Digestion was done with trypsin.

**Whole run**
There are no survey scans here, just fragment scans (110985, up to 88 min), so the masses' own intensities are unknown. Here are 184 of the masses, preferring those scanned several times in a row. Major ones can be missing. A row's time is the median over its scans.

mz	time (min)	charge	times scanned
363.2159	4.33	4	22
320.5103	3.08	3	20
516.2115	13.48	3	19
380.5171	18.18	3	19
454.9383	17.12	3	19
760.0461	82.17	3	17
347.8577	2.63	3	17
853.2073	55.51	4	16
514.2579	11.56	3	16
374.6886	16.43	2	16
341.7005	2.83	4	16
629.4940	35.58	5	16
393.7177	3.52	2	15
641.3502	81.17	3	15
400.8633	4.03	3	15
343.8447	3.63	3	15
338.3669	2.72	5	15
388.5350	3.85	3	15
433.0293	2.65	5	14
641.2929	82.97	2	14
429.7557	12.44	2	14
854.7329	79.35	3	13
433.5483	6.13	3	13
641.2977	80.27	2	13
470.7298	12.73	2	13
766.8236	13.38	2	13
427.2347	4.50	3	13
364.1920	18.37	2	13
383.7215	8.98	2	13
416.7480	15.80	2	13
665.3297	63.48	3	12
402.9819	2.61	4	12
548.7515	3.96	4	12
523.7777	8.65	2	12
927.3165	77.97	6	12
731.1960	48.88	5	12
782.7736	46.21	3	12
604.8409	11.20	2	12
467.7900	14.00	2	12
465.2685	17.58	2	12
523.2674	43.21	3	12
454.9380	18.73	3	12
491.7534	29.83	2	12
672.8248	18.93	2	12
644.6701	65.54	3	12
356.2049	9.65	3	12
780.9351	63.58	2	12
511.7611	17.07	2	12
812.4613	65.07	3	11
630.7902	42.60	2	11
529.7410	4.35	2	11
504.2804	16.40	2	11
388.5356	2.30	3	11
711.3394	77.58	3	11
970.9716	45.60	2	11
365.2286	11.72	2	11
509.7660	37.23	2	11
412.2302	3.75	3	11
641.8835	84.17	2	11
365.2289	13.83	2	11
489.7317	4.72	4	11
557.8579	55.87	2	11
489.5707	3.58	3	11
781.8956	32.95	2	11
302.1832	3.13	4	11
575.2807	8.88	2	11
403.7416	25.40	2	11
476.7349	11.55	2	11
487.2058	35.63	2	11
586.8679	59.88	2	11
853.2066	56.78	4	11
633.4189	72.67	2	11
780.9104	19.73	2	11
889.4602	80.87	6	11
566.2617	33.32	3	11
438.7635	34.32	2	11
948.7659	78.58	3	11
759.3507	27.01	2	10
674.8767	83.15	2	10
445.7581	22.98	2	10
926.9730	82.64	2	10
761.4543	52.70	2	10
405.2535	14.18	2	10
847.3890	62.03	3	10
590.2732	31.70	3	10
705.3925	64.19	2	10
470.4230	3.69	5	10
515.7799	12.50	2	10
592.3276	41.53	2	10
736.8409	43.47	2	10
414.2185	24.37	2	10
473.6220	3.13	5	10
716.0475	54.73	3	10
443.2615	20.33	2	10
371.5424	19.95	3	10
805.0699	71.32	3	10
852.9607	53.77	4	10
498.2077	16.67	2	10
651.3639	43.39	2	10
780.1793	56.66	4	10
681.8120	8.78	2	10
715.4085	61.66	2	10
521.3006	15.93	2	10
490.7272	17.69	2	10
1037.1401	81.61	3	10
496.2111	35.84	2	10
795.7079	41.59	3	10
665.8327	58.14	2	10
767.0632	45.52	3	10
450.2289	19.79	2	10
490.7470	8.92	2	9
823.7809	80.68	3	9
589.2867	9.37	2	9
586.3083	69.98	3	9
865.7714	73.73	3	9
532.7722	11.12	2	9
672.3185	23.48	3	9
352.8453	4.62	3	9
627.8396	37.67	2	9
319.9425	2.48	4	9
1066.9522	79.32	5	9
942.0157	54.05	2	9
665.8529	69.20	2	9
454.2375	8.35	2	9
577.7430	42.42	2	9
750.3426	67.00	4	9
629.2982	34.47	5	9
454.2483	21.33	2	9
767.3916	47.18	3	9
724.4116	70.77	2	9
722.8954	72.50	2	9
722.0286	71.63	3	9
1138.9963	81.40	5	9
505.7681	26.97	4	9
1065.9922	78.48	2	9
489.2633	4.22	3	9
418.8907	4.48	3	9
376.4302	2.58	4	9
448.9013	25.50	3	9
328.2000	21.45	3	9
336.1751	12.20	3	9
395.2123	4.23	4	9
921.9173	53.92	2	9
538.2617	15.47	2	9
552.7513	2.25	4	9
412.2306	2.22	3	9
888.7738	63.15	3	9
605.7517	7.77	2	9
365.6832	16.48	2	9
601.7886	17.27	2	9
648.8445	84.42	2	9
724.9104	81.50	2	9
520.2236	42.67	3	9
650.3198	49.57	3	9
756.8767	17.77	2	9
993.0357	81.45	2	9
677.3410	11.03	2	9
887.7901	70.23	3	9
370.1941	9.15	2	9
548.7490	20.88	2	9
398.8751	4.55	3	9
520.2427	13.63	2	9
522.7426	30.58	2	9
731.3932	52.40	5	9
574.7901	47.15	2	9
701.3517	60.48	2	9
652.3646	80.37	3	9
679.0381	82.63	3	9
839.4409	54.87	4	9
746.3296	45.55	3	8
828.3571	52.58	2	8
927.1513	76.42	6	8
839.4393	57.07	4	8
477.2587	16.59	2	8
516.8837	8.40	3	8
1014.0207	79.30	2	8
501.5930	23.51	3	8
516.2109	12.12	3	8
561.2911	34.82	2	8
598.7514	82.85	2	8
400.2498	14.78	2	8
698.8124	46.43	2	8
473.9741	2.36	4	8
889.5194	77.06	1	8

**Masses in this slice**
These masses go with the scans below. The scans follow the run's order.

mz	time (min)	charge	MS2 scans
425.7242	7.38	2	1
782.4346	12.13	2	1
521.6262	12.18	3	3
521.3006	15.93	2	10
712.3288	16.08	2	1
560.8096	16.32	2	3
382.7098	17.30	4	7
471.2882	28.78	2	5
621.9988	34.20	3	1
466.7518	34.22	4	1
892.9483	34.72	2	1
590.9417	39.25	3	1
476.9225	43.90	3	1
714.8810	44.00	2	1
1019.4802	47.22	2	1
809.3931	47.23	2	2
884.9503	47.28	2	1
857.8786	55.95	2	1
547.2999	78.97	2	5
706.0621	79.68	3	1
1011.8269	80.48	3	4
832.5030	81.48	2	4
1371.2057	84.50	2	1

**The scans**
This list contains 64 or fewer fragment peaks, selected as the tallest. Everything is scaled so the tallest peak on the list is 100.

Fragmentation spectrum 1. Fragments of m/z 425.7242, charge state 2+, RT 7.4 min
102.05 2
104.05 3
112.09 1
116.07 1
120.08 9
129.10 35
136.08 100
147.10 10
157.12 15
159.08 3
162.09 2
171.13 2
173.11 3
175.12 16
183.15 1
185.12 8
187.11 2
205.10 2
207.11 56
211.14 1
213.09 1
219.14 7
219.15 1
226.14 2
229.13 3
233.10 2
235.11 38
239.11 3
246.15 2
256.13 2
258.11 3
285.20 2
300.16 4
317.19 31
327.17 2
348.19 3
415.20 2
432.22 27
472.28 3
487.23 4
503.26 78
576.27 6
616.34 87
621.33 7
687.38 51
Identified fragments: 175.12: y1 +R | 246.15: y2 +A | 317.19: y3 +A | 432.22: y4 +D | 503.26: y5 +A | 616.34: y6 +I | 687.38: y7 +A | 235.11: b2 +YA | 348.19: b3 +I | 229.13: y2-NH3 | 300.16: y3-NH3 | 207.11: a2 | 258.11: int. ADA | 112.09: imm R-NH3 | 136.08: imm Y
Putative peptide: YAIADAAR - 0.99

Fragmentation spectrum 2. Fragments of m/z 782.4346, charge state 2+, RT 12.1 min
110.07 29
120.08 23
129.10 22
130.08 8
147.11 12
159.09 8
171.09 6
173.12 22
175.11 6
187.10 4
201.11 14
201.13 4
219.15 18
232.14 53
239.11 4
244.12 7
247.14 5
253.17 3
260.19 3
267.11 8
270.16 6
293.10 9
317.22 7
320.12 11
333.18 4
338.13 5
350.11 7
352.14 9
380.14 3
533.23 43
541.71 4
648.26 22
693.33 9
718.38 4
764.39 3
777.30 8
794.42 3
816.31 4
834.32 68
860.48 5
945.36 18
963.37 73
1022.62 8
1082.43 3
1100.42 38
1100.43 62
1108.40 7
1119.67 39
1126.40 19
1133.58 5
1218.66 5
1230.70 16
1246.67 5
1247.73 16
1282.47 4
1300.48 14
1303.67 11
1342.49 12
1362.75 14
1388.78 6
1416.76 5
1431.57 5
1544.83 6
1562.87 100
Identified fragments: 260.19: y2 +IK | 317.22: y3 +G | 1022.62: y9 | 1119.67: y10 +P | 1247.73: y11 +Q | 1362.75: y12 +D | 794.42: b7 | 1133.58: b10 +PQN | 1246.67: b11 +I | 1303.67: b12 +G | 1416.76: b13 +I | 1230.70: y11-NH3 | 1218.66: a11 | 1562.87: precursor
Putative peptide: TVDQPPRPQNIGIK as its M+1 isotope - 0.90

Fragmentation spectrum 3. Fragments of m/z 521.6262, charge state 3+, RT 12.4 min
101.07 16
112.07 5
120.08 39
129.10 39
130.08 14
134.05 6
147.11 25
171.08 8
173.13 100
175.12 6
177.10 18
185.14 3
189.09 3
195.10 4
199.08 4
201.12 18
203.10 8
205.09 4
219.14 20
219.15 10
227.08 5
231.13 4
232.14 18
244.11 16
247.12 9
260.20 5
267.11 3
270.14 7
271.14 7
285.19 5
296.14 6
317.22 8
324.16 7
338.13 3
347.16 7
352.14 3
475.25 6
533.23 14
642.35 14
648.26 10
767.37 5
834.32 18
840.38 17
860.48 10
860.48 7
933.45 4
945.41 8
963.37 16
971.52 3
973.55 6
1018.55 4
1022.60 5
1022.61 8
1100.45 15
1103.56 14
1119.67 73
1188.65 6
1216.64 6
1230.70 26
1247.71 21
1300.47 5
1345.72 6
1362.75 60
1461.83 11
Identified fragments: 147.11: y1 +K | 260.20: y2 +I | 317.22: y3 +G | 1022.61: y9 | 1119.67: y10 +P | 1247.71: y11 +Q | 1362.75: y12 +D | 1461.83: y13 +V | 201.12: b2 +TV | 1230.70: y11-NH3 | 1345.72: y12-NH3 | 173.13: a2 | 101.07: imm Q
Putative peptide: TVDQPPRPQNIGIK - 0.99

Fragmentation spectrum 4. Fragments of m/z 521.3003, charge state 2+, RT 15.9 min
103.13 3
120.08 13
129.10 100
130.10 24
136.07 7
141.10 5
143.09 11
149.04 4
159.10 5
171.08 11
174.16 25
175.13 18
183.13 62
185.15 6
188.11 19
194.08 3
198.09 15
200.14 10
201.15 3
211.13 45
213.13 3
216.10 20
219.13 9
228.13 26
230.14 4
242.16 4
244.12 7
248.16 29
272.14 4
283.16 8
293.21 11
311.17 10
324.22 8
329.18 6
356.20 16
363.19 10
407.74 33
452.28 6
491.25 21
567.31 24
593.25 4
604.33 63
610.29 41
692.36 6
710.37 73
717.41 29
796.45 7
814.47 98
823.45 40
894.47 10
Identified fragments: 248.16: y2 +TK | 363.19: y3 +D | 491.25: y4 +Q | 604.33: y5 +I | 717.41: y6 +I | 814.47: y7 +P | 407.74: y7^2+ | 228.13: b2 +LN | 796.45: y7-H2O | 200.14: a2 | 452.28: int. PIIQ | 567.31: int. PIIQD
Putative peptide: LNPIIQDTK - 0.99

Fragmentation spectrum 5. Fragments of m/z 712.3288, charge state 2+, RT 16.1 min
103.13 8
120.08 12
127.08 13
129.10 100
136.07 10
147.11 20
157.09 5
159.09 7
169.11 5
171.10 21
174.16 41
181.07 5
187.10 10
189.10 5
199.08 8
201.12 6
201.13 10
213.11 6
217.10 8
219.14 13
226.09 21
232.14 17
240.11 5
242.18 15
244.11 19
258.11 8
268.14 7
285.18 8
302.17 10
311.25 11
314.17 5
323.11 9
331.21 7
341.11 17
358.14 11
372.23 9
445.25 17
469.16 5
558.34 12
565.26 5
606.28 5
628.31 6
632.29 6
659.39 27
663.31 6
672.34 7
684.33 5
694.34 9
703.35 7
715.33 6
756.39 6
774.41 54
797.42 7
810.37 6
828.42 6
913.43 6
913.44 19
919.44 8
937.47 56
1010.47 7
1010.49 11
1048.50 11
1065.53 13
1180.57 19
Identified fragments: 232.14: y2 +GR | 331.21: y3 +V | 445.25: y4 +N | 558.34: y5 +L | 659.39: y6 +T | 774.41: y7 +D | 937.47: y8 +Y | 1065.53: y9 +Q | 1180.57: y10 +D | 756.39: y7-H2O | 1048.50: y9-NH3 | 341.11: b3-H2O | 469.16: b4-H2O | 358.14: int. NDQ | 136.07: imm Y
Putative peptide: ENDQYDTLNVGR - 0.99

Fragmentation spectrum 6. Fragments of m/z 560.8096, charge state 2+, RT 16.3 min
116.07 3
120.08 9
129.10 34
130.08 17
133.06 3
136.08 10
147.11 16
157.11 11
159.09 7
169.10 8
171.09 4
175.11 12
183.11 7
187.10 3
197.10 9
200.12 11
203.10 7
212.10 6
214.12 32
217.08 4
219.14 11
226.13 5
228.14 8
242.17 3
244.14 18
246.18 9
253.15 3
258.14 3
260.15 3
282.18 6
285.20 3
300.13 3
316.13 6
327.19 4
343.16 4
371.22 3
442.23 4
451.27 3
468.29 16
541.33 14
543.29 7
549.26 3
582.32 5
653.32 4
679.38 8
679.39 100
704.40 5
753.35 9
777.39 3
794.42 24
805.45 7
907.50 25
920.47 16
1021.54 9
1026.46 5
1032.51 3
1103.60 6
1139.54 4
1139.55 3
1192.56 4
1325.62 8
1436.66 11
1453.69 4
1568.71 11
Identified fragments: 468.29: y4 | 679.39: y6 +PN | 794.42: y7 +D | 907.50: y8 +L | 1021.54: y9 +N | 214.12: b2 +VN | 442.23: b4 +LD | 653.32: b6 +PN | 451.27: y4-NH3 | 777.39: y7-NH3 | 343.16: int. NLD
Putative peptide: VNLDPNPPVR - 0.99

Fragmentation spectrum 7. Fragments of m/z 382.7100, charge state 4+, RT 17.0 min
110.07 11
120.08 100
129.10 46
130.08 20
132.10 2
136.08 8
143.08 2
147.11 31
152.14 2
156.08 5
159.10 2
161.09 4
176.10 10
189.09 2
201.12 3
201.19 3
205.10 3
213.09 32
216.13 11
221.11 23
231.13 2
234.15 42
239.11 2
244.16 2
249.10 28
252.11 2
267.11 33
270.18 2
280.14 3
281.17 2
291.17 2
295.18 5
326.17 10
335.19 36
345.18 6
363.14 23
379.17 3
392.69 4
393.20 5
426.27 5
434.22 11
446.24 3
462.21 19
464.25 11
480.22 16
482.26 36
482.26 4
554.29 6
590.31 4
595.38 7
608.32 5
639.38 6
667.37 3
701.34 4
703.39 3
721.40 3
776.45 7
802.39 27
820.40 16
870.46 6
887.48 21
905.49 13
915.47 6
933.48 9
Identified fragments: 147.11: y1 +K | 234.15: y2 +S | 335.19: y3 +T | 482.26: y4 +F | 267.11: b2 +EH | 480.22: b4 +NV | 608.32: b5 +K | 820.40: b7 +PD | 933.48: b8 +I | 129.10: y1-H2O | 130.08: y1-NH3 | 216.13: y2-H2O | 464.25: y4-H2O | 249.10: b2-H2O | 363.14: b3-H2O | 462.21: b4-H2O | 590.31: b5-H2O | 802.39: b7-H2O | 915.47: b8-H2O | 239.11: a2 | 905.49: a8 | 161.09: int. TS-CO | 189.09: int. TS | 213.09: int. PD | 252.11: int. HN | 326.17: int. PDI | 110.07: imm H | 120.08: imm F
Putative peptide: EHNVKPDILFTSK - 0.99

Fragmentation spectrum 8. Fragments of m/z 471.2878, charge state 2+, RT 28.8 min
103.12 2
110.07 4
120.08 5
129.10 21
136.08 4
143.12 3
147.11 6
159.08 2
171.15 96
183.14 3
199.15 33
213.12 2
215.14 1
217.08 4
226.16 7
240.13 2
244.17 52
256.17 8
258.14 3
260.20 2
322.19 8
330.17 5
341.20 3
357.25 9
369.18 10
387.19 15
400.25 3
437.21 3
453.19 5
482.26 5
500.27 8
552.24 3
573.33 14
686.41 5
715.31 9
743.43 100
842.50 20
Identified fragments: 147.11: y1 +K | 244.17: y2 +P | 357.25: y3 +L | 573.33: y5 +SE | 686.41: y6 +L | 743.43: y7 +G | 842.50: y8 +V | 256.17: b3 +VVG | 129.10: y1-H2O | 226.16: y2-H2O | 171.15: a2 | 217.08: int. SE | 240.13: int. GLS-H2O | 258.14: int. GLS | 330.17: int. LSE | 387.19: int. GLSE
Putative peptide: VVGLSELPK - 0.99

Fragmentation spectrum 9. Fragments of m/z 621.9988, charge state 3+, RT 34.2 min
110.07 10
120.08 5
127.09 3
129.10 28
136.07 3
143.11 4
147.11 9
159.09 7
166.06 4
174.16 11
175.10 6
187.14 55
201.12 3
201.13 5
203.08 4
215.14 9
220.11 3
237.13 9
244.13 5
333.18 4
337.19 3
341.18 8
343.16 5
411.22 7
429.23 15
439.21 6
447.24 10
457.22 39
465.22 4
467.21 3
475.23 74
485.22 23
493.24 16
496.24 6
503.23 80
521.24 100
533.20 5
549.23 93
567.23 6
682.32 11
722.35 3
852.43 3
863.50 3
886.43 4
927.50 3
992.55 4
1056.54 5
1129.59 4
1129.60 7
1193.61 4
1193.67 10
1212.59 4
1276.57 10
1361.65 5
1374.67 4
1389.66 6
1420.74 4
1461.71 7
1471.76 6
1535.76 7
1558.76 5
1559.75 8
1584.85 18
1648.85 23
Identified fragments: 187.14: y3^2+ +LLK | 927.50: y8 | 1056.54: y9 +E | 1193.61: y10 +H | 1420.74: y12 +NI | 1535.76: y13 +D | 1648.85: y14 +L | 215.14: b2 +TI | 129.10: y1-H2O | 863.50: y8-CH4SO | 992.55: y9-CH4SO | 1471.76: y13-CH4SO | 1584.85: y14-CH4SO | 1212.59: b11-NH3 | 110.07: imm H
Putative peptide: TILDNIHEGHVNM(ox)LLK as its M+1 isotope - 0.55

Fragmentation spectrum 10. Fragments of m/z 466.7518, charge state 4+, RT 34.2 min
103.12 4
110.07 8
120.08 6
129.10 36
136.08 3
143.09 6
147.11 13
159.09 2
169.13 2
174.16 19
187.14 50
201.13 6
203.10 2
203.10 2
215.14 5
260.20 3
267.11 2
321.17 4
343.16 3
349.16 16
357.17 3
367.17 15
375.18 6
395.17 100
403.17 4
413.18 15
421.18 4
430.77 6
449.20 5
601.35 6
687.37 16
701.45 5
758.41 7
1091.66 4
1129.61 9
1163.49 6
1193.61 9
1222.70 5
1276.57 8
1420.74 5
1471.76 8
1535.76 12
Identified fragments: 260.20: y2 +LK | 187.14: y3^2+ +L | 1193.61: y10 | 1420.74: y12 +NI | 1535.76: y13 +D | 215.14: b2 +TI | 129.10: y1-H2O | 1129.61: y10-CH4SO | 1471.76: y13-CH4SO | 343.16: int. LDN | 110.07: imm H
Putative peptide: TILDNIHEGHVNM(ox)LLK as its M+1 isotope - 0.55

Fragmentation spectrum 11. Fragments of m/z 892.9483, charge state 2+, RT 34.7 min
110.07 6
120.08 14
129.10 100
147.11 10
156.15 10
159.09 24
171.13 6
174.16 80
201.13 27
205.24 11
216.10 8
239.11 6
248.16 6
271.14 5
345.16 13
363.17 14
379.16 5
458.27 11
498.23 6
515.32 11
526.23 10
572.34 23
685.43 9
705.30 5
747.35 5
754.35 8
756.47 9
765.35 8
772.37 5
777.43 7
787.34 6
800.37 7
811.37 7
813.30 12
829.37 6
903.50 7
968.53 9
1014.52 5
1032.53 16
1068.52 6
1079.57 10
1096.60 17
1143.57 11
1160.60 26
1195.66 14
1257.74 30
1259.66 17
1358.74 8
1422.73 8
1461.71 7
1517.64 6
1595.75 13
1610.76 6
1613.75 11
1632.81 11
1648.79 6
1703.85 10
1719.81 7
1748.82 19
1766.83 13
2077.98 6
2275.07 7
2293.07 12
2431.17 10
Identified fragments: 147.11: y1 +K | 248.16: y2 +T | 515.32: y5 +GPL | 572.34: y6 +G | 685.43: y7 +L | 756.47: y8 +A | 903.50: y9 +M(ox) | 1032.53: y10 +E | 1160.60: y11 +Q | 1259.66: y12 +V | 1422.73: y13 +Y | 363.17: b3 +FSQ | 526.23: b4 +Y | 129.10: y1-H2O | 1014.52: y10-H2O | 1096.60: y11-CH4SO | 1143.57: y11-NH3 | 1195.66: y12-CH4SO | 345.16: b3-H2O | 498.23: a4 | 379.16: int. SQY | 120.08: imm F
Putative peptide: FSQYVQEM(ox)ALGGPLTK - 0.99

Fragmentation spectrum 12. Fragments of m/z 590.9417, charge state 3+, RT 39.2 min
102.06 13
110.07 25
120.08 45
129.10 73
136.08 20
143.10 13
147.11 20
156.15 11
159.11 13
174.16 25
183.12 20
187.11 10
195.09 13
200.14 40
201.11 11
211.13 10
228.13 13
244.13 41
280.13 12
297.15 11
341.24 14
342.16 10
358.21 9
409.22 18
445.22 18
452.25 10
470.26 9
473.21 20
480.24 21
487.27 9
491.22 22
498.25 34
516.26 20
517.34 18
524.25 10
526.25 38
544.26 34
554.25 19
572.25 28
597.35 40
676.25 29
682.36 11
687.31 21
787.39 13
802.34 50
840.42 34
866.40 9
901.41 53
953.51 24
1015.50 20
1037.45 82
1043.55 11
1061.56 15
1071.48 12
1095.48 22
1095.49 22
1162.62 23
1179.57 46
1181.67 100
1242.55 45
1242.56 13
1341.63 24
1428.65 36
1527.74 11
Identified fragments: 409.22: y3 +SFR | 524.25: y4 +D | 687.31: y5 +Y | 802.34: y6 +D | 901.41: y7 +V | 1095.48: y9 +GH | 1242.56: y10 +F | 1341.63: y11 +V | 1428.65: y12 +S | 102.06: a1 | 342.16: int. FGH | 110.07: imm H | 120.08: imm F | 136.08: imm Y
Putative peptide: ENVSVFGHVDYDSFR - 0.99

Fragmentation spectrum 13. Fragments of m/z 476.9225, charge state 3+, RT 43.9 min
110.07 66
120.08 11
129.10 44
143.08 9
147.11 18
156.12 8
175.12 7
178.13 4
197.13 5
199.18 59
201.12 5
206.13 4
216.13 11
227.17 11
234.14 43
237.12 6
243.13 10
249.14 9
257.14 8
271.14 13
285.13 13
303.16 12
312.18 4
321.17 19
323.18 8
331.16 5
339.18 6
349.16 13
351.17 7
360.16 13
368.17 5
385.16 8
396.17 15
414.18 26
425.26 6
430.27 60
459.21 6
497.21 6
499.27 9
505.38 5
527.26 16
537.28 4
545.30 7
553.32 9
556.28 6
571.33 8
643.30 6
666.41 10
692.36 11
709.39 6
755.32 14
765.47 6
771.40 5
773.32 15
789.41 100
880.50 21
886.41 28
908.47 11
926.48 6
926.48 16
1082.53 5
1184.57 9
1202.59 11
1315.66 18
Identified fragments: 147.11: y1 +K | 234.14: y2 +S | 430.27: y4 +PV | 545.30: y5 +D | 692.36: y6 +F | 789.41: y7 +P | 926.48: y8 +H | 537.28: y9^2+ +F | 1202.59: y10 +E | 1315.66: y11 +L | 227.17: b2 +LL | 129.10: y1-H2O | 216.13: y2-H2O | 771.40: y7-H2O | 908.47: y8-H2O | 1184.57: y10-H2O | 199.18: a2 | 197.13: int. PV | 243.13: int. LE | 257.14: int. FH-CO | 285.13: int. FH | 360.16: int. PFD | 396.17: int. EFH-H2O | 414.18: int. EFH | 497.21: int. HPFD | 527.26: int. LEFH | 556.28: int. PFDPV | 110.07: imm H | 120.08: imm F
Putative peptide: LLEFHPFDPVSK - 0.99
Likely also present: LGTYIDVLQIHR (3+, m/z 476.61): 175.12: y1 | 312.18: y2 | 425.26: y3 | 553.32: y4 | 666.41: y5 | 765.47: y6 | 880.50: y7

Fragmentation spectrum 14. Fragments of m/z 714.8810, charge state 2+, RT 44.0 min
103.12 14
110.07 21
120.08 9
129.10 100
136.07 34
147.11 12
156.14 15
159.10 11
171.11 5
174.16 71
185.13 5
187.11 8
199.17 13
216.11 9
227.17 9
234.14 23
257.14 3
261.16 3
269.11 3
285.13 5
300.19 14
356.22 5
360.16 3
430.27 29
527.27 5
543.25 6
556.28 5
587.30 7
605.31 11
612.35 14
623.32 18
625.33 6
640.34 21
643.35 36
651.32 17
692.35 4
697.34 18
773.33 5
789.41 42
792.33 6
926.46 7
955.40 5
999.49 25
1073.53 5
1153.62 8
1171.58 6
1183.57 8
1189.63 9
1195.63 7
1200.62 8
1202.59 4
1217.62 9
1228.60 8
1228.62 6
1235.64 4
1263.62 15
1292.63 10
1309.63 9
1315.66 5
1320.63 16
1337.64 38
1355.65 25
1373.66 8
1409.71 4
Same neutral mass as scan 13, at another charge and at about the same time. Shared peaks include scan 13's b2, y2, y4, y6, y7, y8, y10 and y11.
Identified fragments: 234.14: y2 +SK | 430.27: y4 +PV | 692.35: y6 +FD | 789.41: y7 +P | 926.46: y8 +H | 1073.53: y9 +F | 1202.59: y10 +E | 1315.66: y11 +L | 227.17: b2 +LL | 356.22: b3 +E | 640.34: b5 +FH | 999.49: b8 +PFD | 1195.63: b10 +PV | 129.10: y1-H2O | 612.35: a5 | 360.16: int. PFD | 556.28: int. PFDPV | 110.07: imm H | 120.08: imm F
Putative peptide: LLEFHPFDPVSK - 0.99

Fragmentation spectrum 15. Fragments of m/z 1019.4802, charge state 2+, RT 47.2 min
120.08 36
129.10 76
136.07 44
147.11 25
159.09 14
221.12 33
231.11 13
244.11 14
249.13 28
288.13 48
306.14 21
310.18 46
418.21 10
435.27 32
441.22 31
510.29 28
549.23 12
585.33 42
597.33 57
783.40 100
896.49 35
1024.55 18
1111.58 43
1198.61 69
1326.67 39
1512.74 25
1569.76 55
Identified fragments: 310.18: y2 +YK | 510.29: y4 +SI | 597.33: y5 +S | 783.40: y6 +W | 896.49: y7 +I | 1024.55: y8 +Q | 1111.58: y9 +S | 1198.61: y10 +S | 1326.67: y11 +Q | 1512.74: y13 +GE | 1569.76: y14 +G | 249.13: b2 +FT | 306.14: b3 +G | 129.10: y1-H2O | 231.11: b2-H2O | 288.13: b3-H2O | 120.08: imm F | 136.07: imm Y
Putative peptide: FTGYGGEQSSQIWSSIYK - 0.99

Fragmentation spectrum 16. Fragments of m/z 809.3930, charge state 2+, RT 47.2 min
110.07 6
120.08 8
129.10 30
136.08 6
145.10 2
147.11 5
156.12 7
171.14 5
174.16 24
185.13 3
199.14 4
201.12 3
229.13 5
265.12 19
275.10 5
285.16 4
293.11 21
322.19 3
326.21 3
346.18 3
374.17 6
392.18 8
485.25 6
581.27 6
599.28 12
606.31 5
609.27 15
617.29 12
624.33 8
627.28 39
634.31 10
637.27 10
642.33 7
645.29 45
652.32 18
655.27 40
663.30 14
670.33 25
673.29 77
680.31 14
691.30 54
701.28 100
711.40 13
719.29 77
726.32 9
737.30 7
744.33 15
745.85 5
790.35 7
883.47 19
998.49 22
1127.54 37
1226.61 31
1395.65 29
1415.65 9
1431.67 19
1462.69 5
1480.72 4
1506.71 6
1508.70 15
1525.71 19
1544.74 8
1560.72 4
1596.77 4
Identified fragments: 322.19: y2 +FR | 485.25: y3 +Y | 883.47: y7 | 998.49: y8 +D | 1127.54: y9 +E | 1226.61: y10 +V | 293.11: b2 +EY | 392.18: b3 +V | 275.10: b2-H2O | 374.17: b3-H2O | 265.12: a2 | 120.08: imm F | 136.08: imm Y
Putative peptide: EYVVEDGDIIYFR - 0.99

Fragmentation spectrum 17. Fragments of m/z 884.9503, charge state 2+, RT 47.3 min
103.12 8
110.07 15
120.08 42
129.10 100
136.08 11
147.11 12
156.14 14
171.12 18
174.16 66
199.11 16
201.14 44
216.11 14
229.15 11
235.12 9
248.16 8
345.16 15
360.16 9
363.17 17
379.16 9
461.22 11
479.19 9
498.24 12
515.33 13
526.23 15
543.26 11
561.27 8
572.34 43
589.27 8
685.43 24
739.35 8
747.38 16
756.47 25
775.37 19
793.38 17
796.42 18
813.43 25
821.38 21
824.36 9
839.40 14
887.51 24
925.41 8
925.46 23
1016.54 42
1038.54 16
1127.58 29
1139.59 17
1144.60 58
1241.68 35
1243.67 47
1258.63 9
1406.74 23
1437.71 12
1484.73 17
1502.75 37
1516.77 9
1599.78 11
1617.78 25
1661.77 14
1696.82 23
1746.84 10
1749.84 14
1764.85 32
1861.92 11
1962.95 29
Against scan 11, this peptide measures about 16.00 Da lighter. Shared peaks include that scan's b3, b4, y1, y2, y5, y6, y7 and y8. Shifted by that mass: scan 11's y9 to 887.51, y10 to 1016.54, y11 to 1144.60, y12 to 1243.67, y13 to 1406.74.
Identified fragments: 147.11: y1 +K | 248.16: y2 +T | 515.33: y5 +GPL | 572.34: y6 +G | 685.43: y7 +L | 756.47: y8 +A | 887.51: y9 +M | 1016.54: y10 +E | 1144.60: y11 +Q | 1243.67: y12 +V | 1406.74: y13 +Y | 363.17: b3 +FSQ | 526.23: b4 +Y | 129.10: y1-H2O | 1127.58: y11-NH3 | 1516.77: y14-H2O | 345.16: b3-H2O | 498.24: a4 | 379.16: int. SQY | 120.08: imm F | 136.08: imm Y
Putative peptide: FSQYVQEMALGGPLTK - 0.99

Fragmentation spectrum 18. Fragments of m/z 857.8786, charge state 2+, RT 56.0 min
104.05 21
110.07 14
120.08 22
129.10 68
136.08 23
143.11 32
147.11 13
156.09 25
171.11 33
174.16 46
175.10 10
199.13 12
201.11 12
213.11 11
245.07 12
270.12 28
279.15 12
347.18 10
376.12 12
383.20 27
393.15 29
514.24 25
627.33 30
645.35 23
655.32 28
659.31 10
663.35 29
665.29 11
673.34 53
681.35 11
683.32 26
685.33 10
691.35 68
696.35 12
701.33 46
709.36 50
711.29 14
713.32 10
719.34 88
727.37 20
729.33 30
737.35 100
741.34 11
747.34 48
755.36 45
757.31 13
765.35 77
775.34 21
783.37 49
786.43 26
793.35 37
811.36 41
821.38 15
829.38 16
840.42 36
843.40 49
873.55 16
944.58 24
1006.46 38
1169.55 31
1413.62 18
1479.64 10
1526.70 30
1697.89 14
Identified fragments: 270.12: y3 +GGH | 383.20: y4 +L | 514.24: y5 +M | 627.33: y6 +L | 843.40: y8 +SE | 1006.46: y9 +Y | 1169.55: y10 +Y | 1413.62: y12 +DE | 171.11: b2 +VA | 104.05: imm M | 110.07: imm H | 136.08: imm Y
Putative peptide: VAMDEYYSELMLGGH - 0.99

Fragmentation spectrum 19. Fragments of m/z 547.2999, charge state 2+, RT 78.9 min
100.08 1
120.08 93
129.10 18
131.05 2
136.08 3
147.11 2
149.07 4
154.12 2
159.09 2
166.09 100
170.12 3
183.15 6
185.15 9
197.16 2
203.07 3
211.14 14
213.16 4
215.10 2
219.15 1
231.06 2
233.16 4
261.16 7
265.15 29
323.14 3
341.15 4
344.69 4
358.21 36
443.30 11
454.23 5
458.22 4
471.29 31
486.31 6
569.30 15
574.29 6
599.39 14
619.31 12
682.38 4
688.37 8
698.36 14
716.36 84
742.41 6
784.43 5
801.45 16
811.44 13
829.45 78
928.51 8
Identified fragments: 166.09: y1 +F | 265.15: y2 +V | 231.06: b2 +DD | 716.36: b6 | 829.45: b7 +L | 928.51: b8 +V | 341.15: b3-H2O | 698.36: b6-H2O | 811.44: b7-H2O | 203.07: a2 | 688.37: a6 | 801.45: a7 | 183.15: int. PL-CO | 211.14: int. PL | 213.16: int. LV | 233.16: int. LF-CO | 261.16: int. LF | 358.21: int. PLF | 471.29: int. PLFL | 486.31: int. KPLF | 120.08: imm F
Putative peptide: DDKPLFLVF - 0.99

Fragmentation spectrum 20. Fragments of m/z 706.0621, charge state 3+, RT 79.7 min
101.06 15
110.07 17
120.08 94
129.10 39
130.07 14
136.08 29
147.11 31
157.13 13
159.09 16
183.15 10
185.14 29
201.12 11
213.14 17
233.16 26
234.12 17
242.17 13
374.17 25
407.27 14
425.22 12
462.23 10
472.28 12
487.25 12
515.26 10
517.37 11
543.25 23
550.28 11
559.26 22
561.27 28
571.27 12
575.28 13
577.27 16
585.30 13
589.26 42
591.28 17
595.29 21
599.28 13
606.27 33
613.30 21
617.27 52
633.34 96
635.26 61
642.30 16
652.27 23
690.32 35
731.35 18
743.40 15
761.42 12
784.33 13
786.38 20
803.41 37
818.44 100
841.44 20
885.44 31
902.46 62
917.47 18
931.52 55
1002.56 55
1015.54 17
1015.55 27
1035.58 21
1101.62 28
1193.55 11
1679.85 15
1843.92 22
Identified fragments: 407.27: y3 +FIK | 761.42: y6 +QPE | 818.44: y7 +G | 931.52: y8 +I | 1002.56: y9 +A | 1101.62: y10 +V | 575.28: b5 | 902.46: b8 +DIV | 1015.55: b9 +I | 129.10: y1-H2O | 374.17: int. PEF | 120.08: imm F
Putative peptide: FLENADIVIVAIGQPEFIK - 0.99

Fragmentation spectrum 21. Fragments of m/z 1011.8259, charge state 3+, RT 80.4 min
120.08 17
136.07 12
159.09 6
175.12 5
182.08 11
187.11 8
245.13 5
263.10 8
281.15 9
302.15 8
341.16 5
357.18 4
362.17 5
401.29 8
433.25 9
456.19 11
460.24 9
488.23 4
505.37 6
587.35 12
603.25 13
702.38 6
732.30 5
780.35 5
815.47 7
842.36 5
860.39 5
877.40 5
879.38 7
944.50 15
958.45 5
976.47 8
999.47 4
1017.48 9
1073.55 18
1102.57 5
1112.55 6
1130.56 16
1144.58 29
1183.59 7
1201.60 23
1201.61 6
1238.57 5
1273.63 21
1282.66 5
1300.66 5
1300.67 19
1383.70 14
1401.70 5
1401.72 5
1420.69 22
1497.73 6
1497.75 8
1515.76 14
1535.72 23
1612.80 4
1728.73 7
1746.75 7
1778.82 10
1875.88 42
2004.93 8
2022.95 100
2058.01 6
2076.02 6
Identified fragments: 182.08: y1 +Y | 281.15: y2 +V | 958.45: y8 | 357.18: b3 +ENL | 1017.48: b8 | 1130.56: b9 +L | 1201.60: b10 +A | 1300.67: b11 +V | 1401.72: b12 +T | 1515.76: b13 +N | 2076.02: b18 | 999.47: b8-H2O | 1112.55: b9-H2O | 1183.59: b10-H2O | 1282.66: b11-H2O | 1383.70: b12-H2O | 1497.75: b13-H2O | 2058.01: b18-H2O | 1102.57: a9 | 362.17: int. VFD | 120.08: imm F | 136.07: imm Y
Putative peptide: ENLFFTHQLAVTNPVSNYTTNVFDVY - 0.90

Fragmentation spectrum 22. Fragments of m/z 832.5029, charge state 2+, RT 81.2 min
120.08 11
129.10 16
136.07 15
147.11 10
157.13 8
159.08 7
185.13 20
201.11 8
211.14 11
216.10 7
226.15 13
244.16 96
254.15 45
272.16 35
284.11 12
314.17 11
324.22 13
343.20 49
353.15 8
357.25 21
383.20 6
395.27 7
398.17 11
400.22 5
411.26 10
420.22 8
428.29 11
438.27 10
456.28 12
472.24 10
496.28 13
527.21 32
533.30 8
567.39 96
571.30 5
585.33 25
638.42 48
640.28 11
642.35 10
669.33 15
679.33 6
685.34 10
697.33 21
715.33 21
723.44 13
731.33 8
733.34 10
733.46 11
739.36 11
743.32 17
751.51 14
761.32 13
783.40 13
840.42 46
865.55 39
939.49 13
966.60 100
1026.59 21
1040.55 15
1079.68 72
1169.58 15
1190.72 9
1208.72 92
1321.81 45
Identified fragments: 147.11: y1 +K | 244.16: y2 +P | 357.25: y3 +L | 567.39: y5 +PL | 638.42: y6 +A | 751.51: y7 +L | 865.55: y8 +N | 966.60: y9 +T | 1079.68: y10 +I | 1208.72: y11 +E | 1321.81: y12 +L | 272.16: b3 +ASL | 343.20: b4 +A | 456.28: b5 +L | 585.33: b6 +E | 1026.59: b10 | 129.10: y1-H2O | 226.15: y2-H2O | 1190.72: y11-H2O | 254.15: b3-H2O | 438.27: b5-H2O | 428.29: a5 | 157.13: int. LA-CO | 185.13: int. LA | 211.14: int. PL | 216.10: int. TN | 314.17: int. ALE | 395.27: int. LAPL | 400.22: int. TNLA
Putative peptide: ASLALEITNLAPLLPK - 0.99

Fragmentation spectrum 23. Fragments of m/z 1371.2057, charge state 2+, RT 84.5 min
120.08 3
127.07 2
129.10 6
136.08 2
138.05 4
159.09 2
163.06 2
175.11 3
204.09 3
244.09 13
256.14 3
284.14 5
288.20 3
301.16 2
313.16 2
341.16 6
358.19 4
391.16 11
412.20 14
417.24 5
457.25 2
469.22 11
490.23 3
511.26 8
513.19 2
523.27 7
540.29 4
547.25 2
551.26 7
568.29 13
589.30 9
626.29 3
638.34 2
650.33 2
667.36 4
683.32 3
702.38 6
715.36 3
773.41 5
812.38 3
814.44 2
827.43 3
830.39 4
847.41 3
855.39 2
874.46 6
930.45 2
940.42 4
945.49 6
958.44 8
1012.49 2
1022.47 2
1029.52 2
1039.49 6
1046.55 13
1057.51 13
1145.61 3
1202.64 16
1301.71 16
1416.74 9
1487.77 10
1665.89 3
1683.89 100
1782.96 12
Identified fragments: 288.20: y2 +IR | 417.24: y3 +E | 589.30: y5 +GD | 702.38: y6 +L | 773.41: y7 +A | 874.46: y8 +T | 945.49: y9 +A | 1046.55: y10 +T | 1145.61: y11 +V | 1202.64: y12 +G | 1301.71: y13 +V | 1416.74: y14 +D | 1487.77: y15 +A | 1683.89: y17 +PV | 1782.96: y18 +V | 244.09: b2 +DQ | 391.16: b3 +F | 490.23: b4 +V | 547.25: b5 +G | 830.39: b7 +PW | 958.44: b8 +Q | 1057.51: b9 +V | 1029.52: y10-NH3 | 1665.89: y17-H2O | 626.29: b6-H2O | 940.42: b8-H2O | 1039.49: b9-H2O | 930.45: a8 | 256.14: int. PW-CO | 284.14: int. PW | 341.16: int. GPW | 412.20: int. PWQ | 469.22: int. GPWQ | 511.26: int. PWQV | 120.08: imm F | 159.09: imm W
Putative peptide: DQFVGPWQVPVADVGVTATALGDEIR as its M+1 isotope - 0.99

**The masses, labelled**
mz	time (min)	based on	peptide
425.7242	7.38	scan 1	YAIADAAR
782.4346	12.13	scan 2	TVDQPPRPQNIGIK as its M+1 isotope
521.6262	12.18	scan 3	TVDQPPRPQNIGIK
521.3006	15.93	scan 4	LNPIIQDTK
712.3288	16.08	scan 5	ENDQYDTLNVGR
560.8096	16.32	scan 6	VNLDPNPPVR
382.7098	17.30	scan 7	EHNVKPDILFTSK
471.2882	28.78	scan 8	VVGLSELPK
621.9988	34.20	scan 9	TILDNIHEGHVNM(ox)LLK as its M+1 isotope (uncertain)
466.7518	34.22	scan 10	TILDNIHEGHVNM(ox)LLK as its M+1 isotope (uncertain)
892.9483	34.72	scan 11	FSQYVQEM(ox)ALGGPLTK
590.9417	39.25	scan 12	ENVSVFGHVDYDSFR
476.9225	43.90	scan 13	LLEFHPFDPVSK
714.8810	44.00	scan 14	LLEFHPFDPVSK
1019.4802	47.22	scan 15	FTGYGGEQSSQIWSSIYK
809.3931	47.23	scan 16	EYVVEDGDIIYFR
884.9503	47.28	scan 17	FSQYVQEMALGGPLTK
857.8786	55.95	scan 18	VAMDEYYSELMLGGH
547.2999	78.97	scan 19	DDKPLFLVF
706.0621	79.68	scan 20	FLENADIVIVAIGQPEFIK
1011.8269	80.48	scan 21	ENLFFTHQLAVTNPVSNYTTNVFDVY
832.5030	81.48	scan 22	ASLALEITNLAPLLPK
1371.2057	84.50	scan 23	DQFVGPWQVPVADVGVTATALGDEIR as its M+1 isotope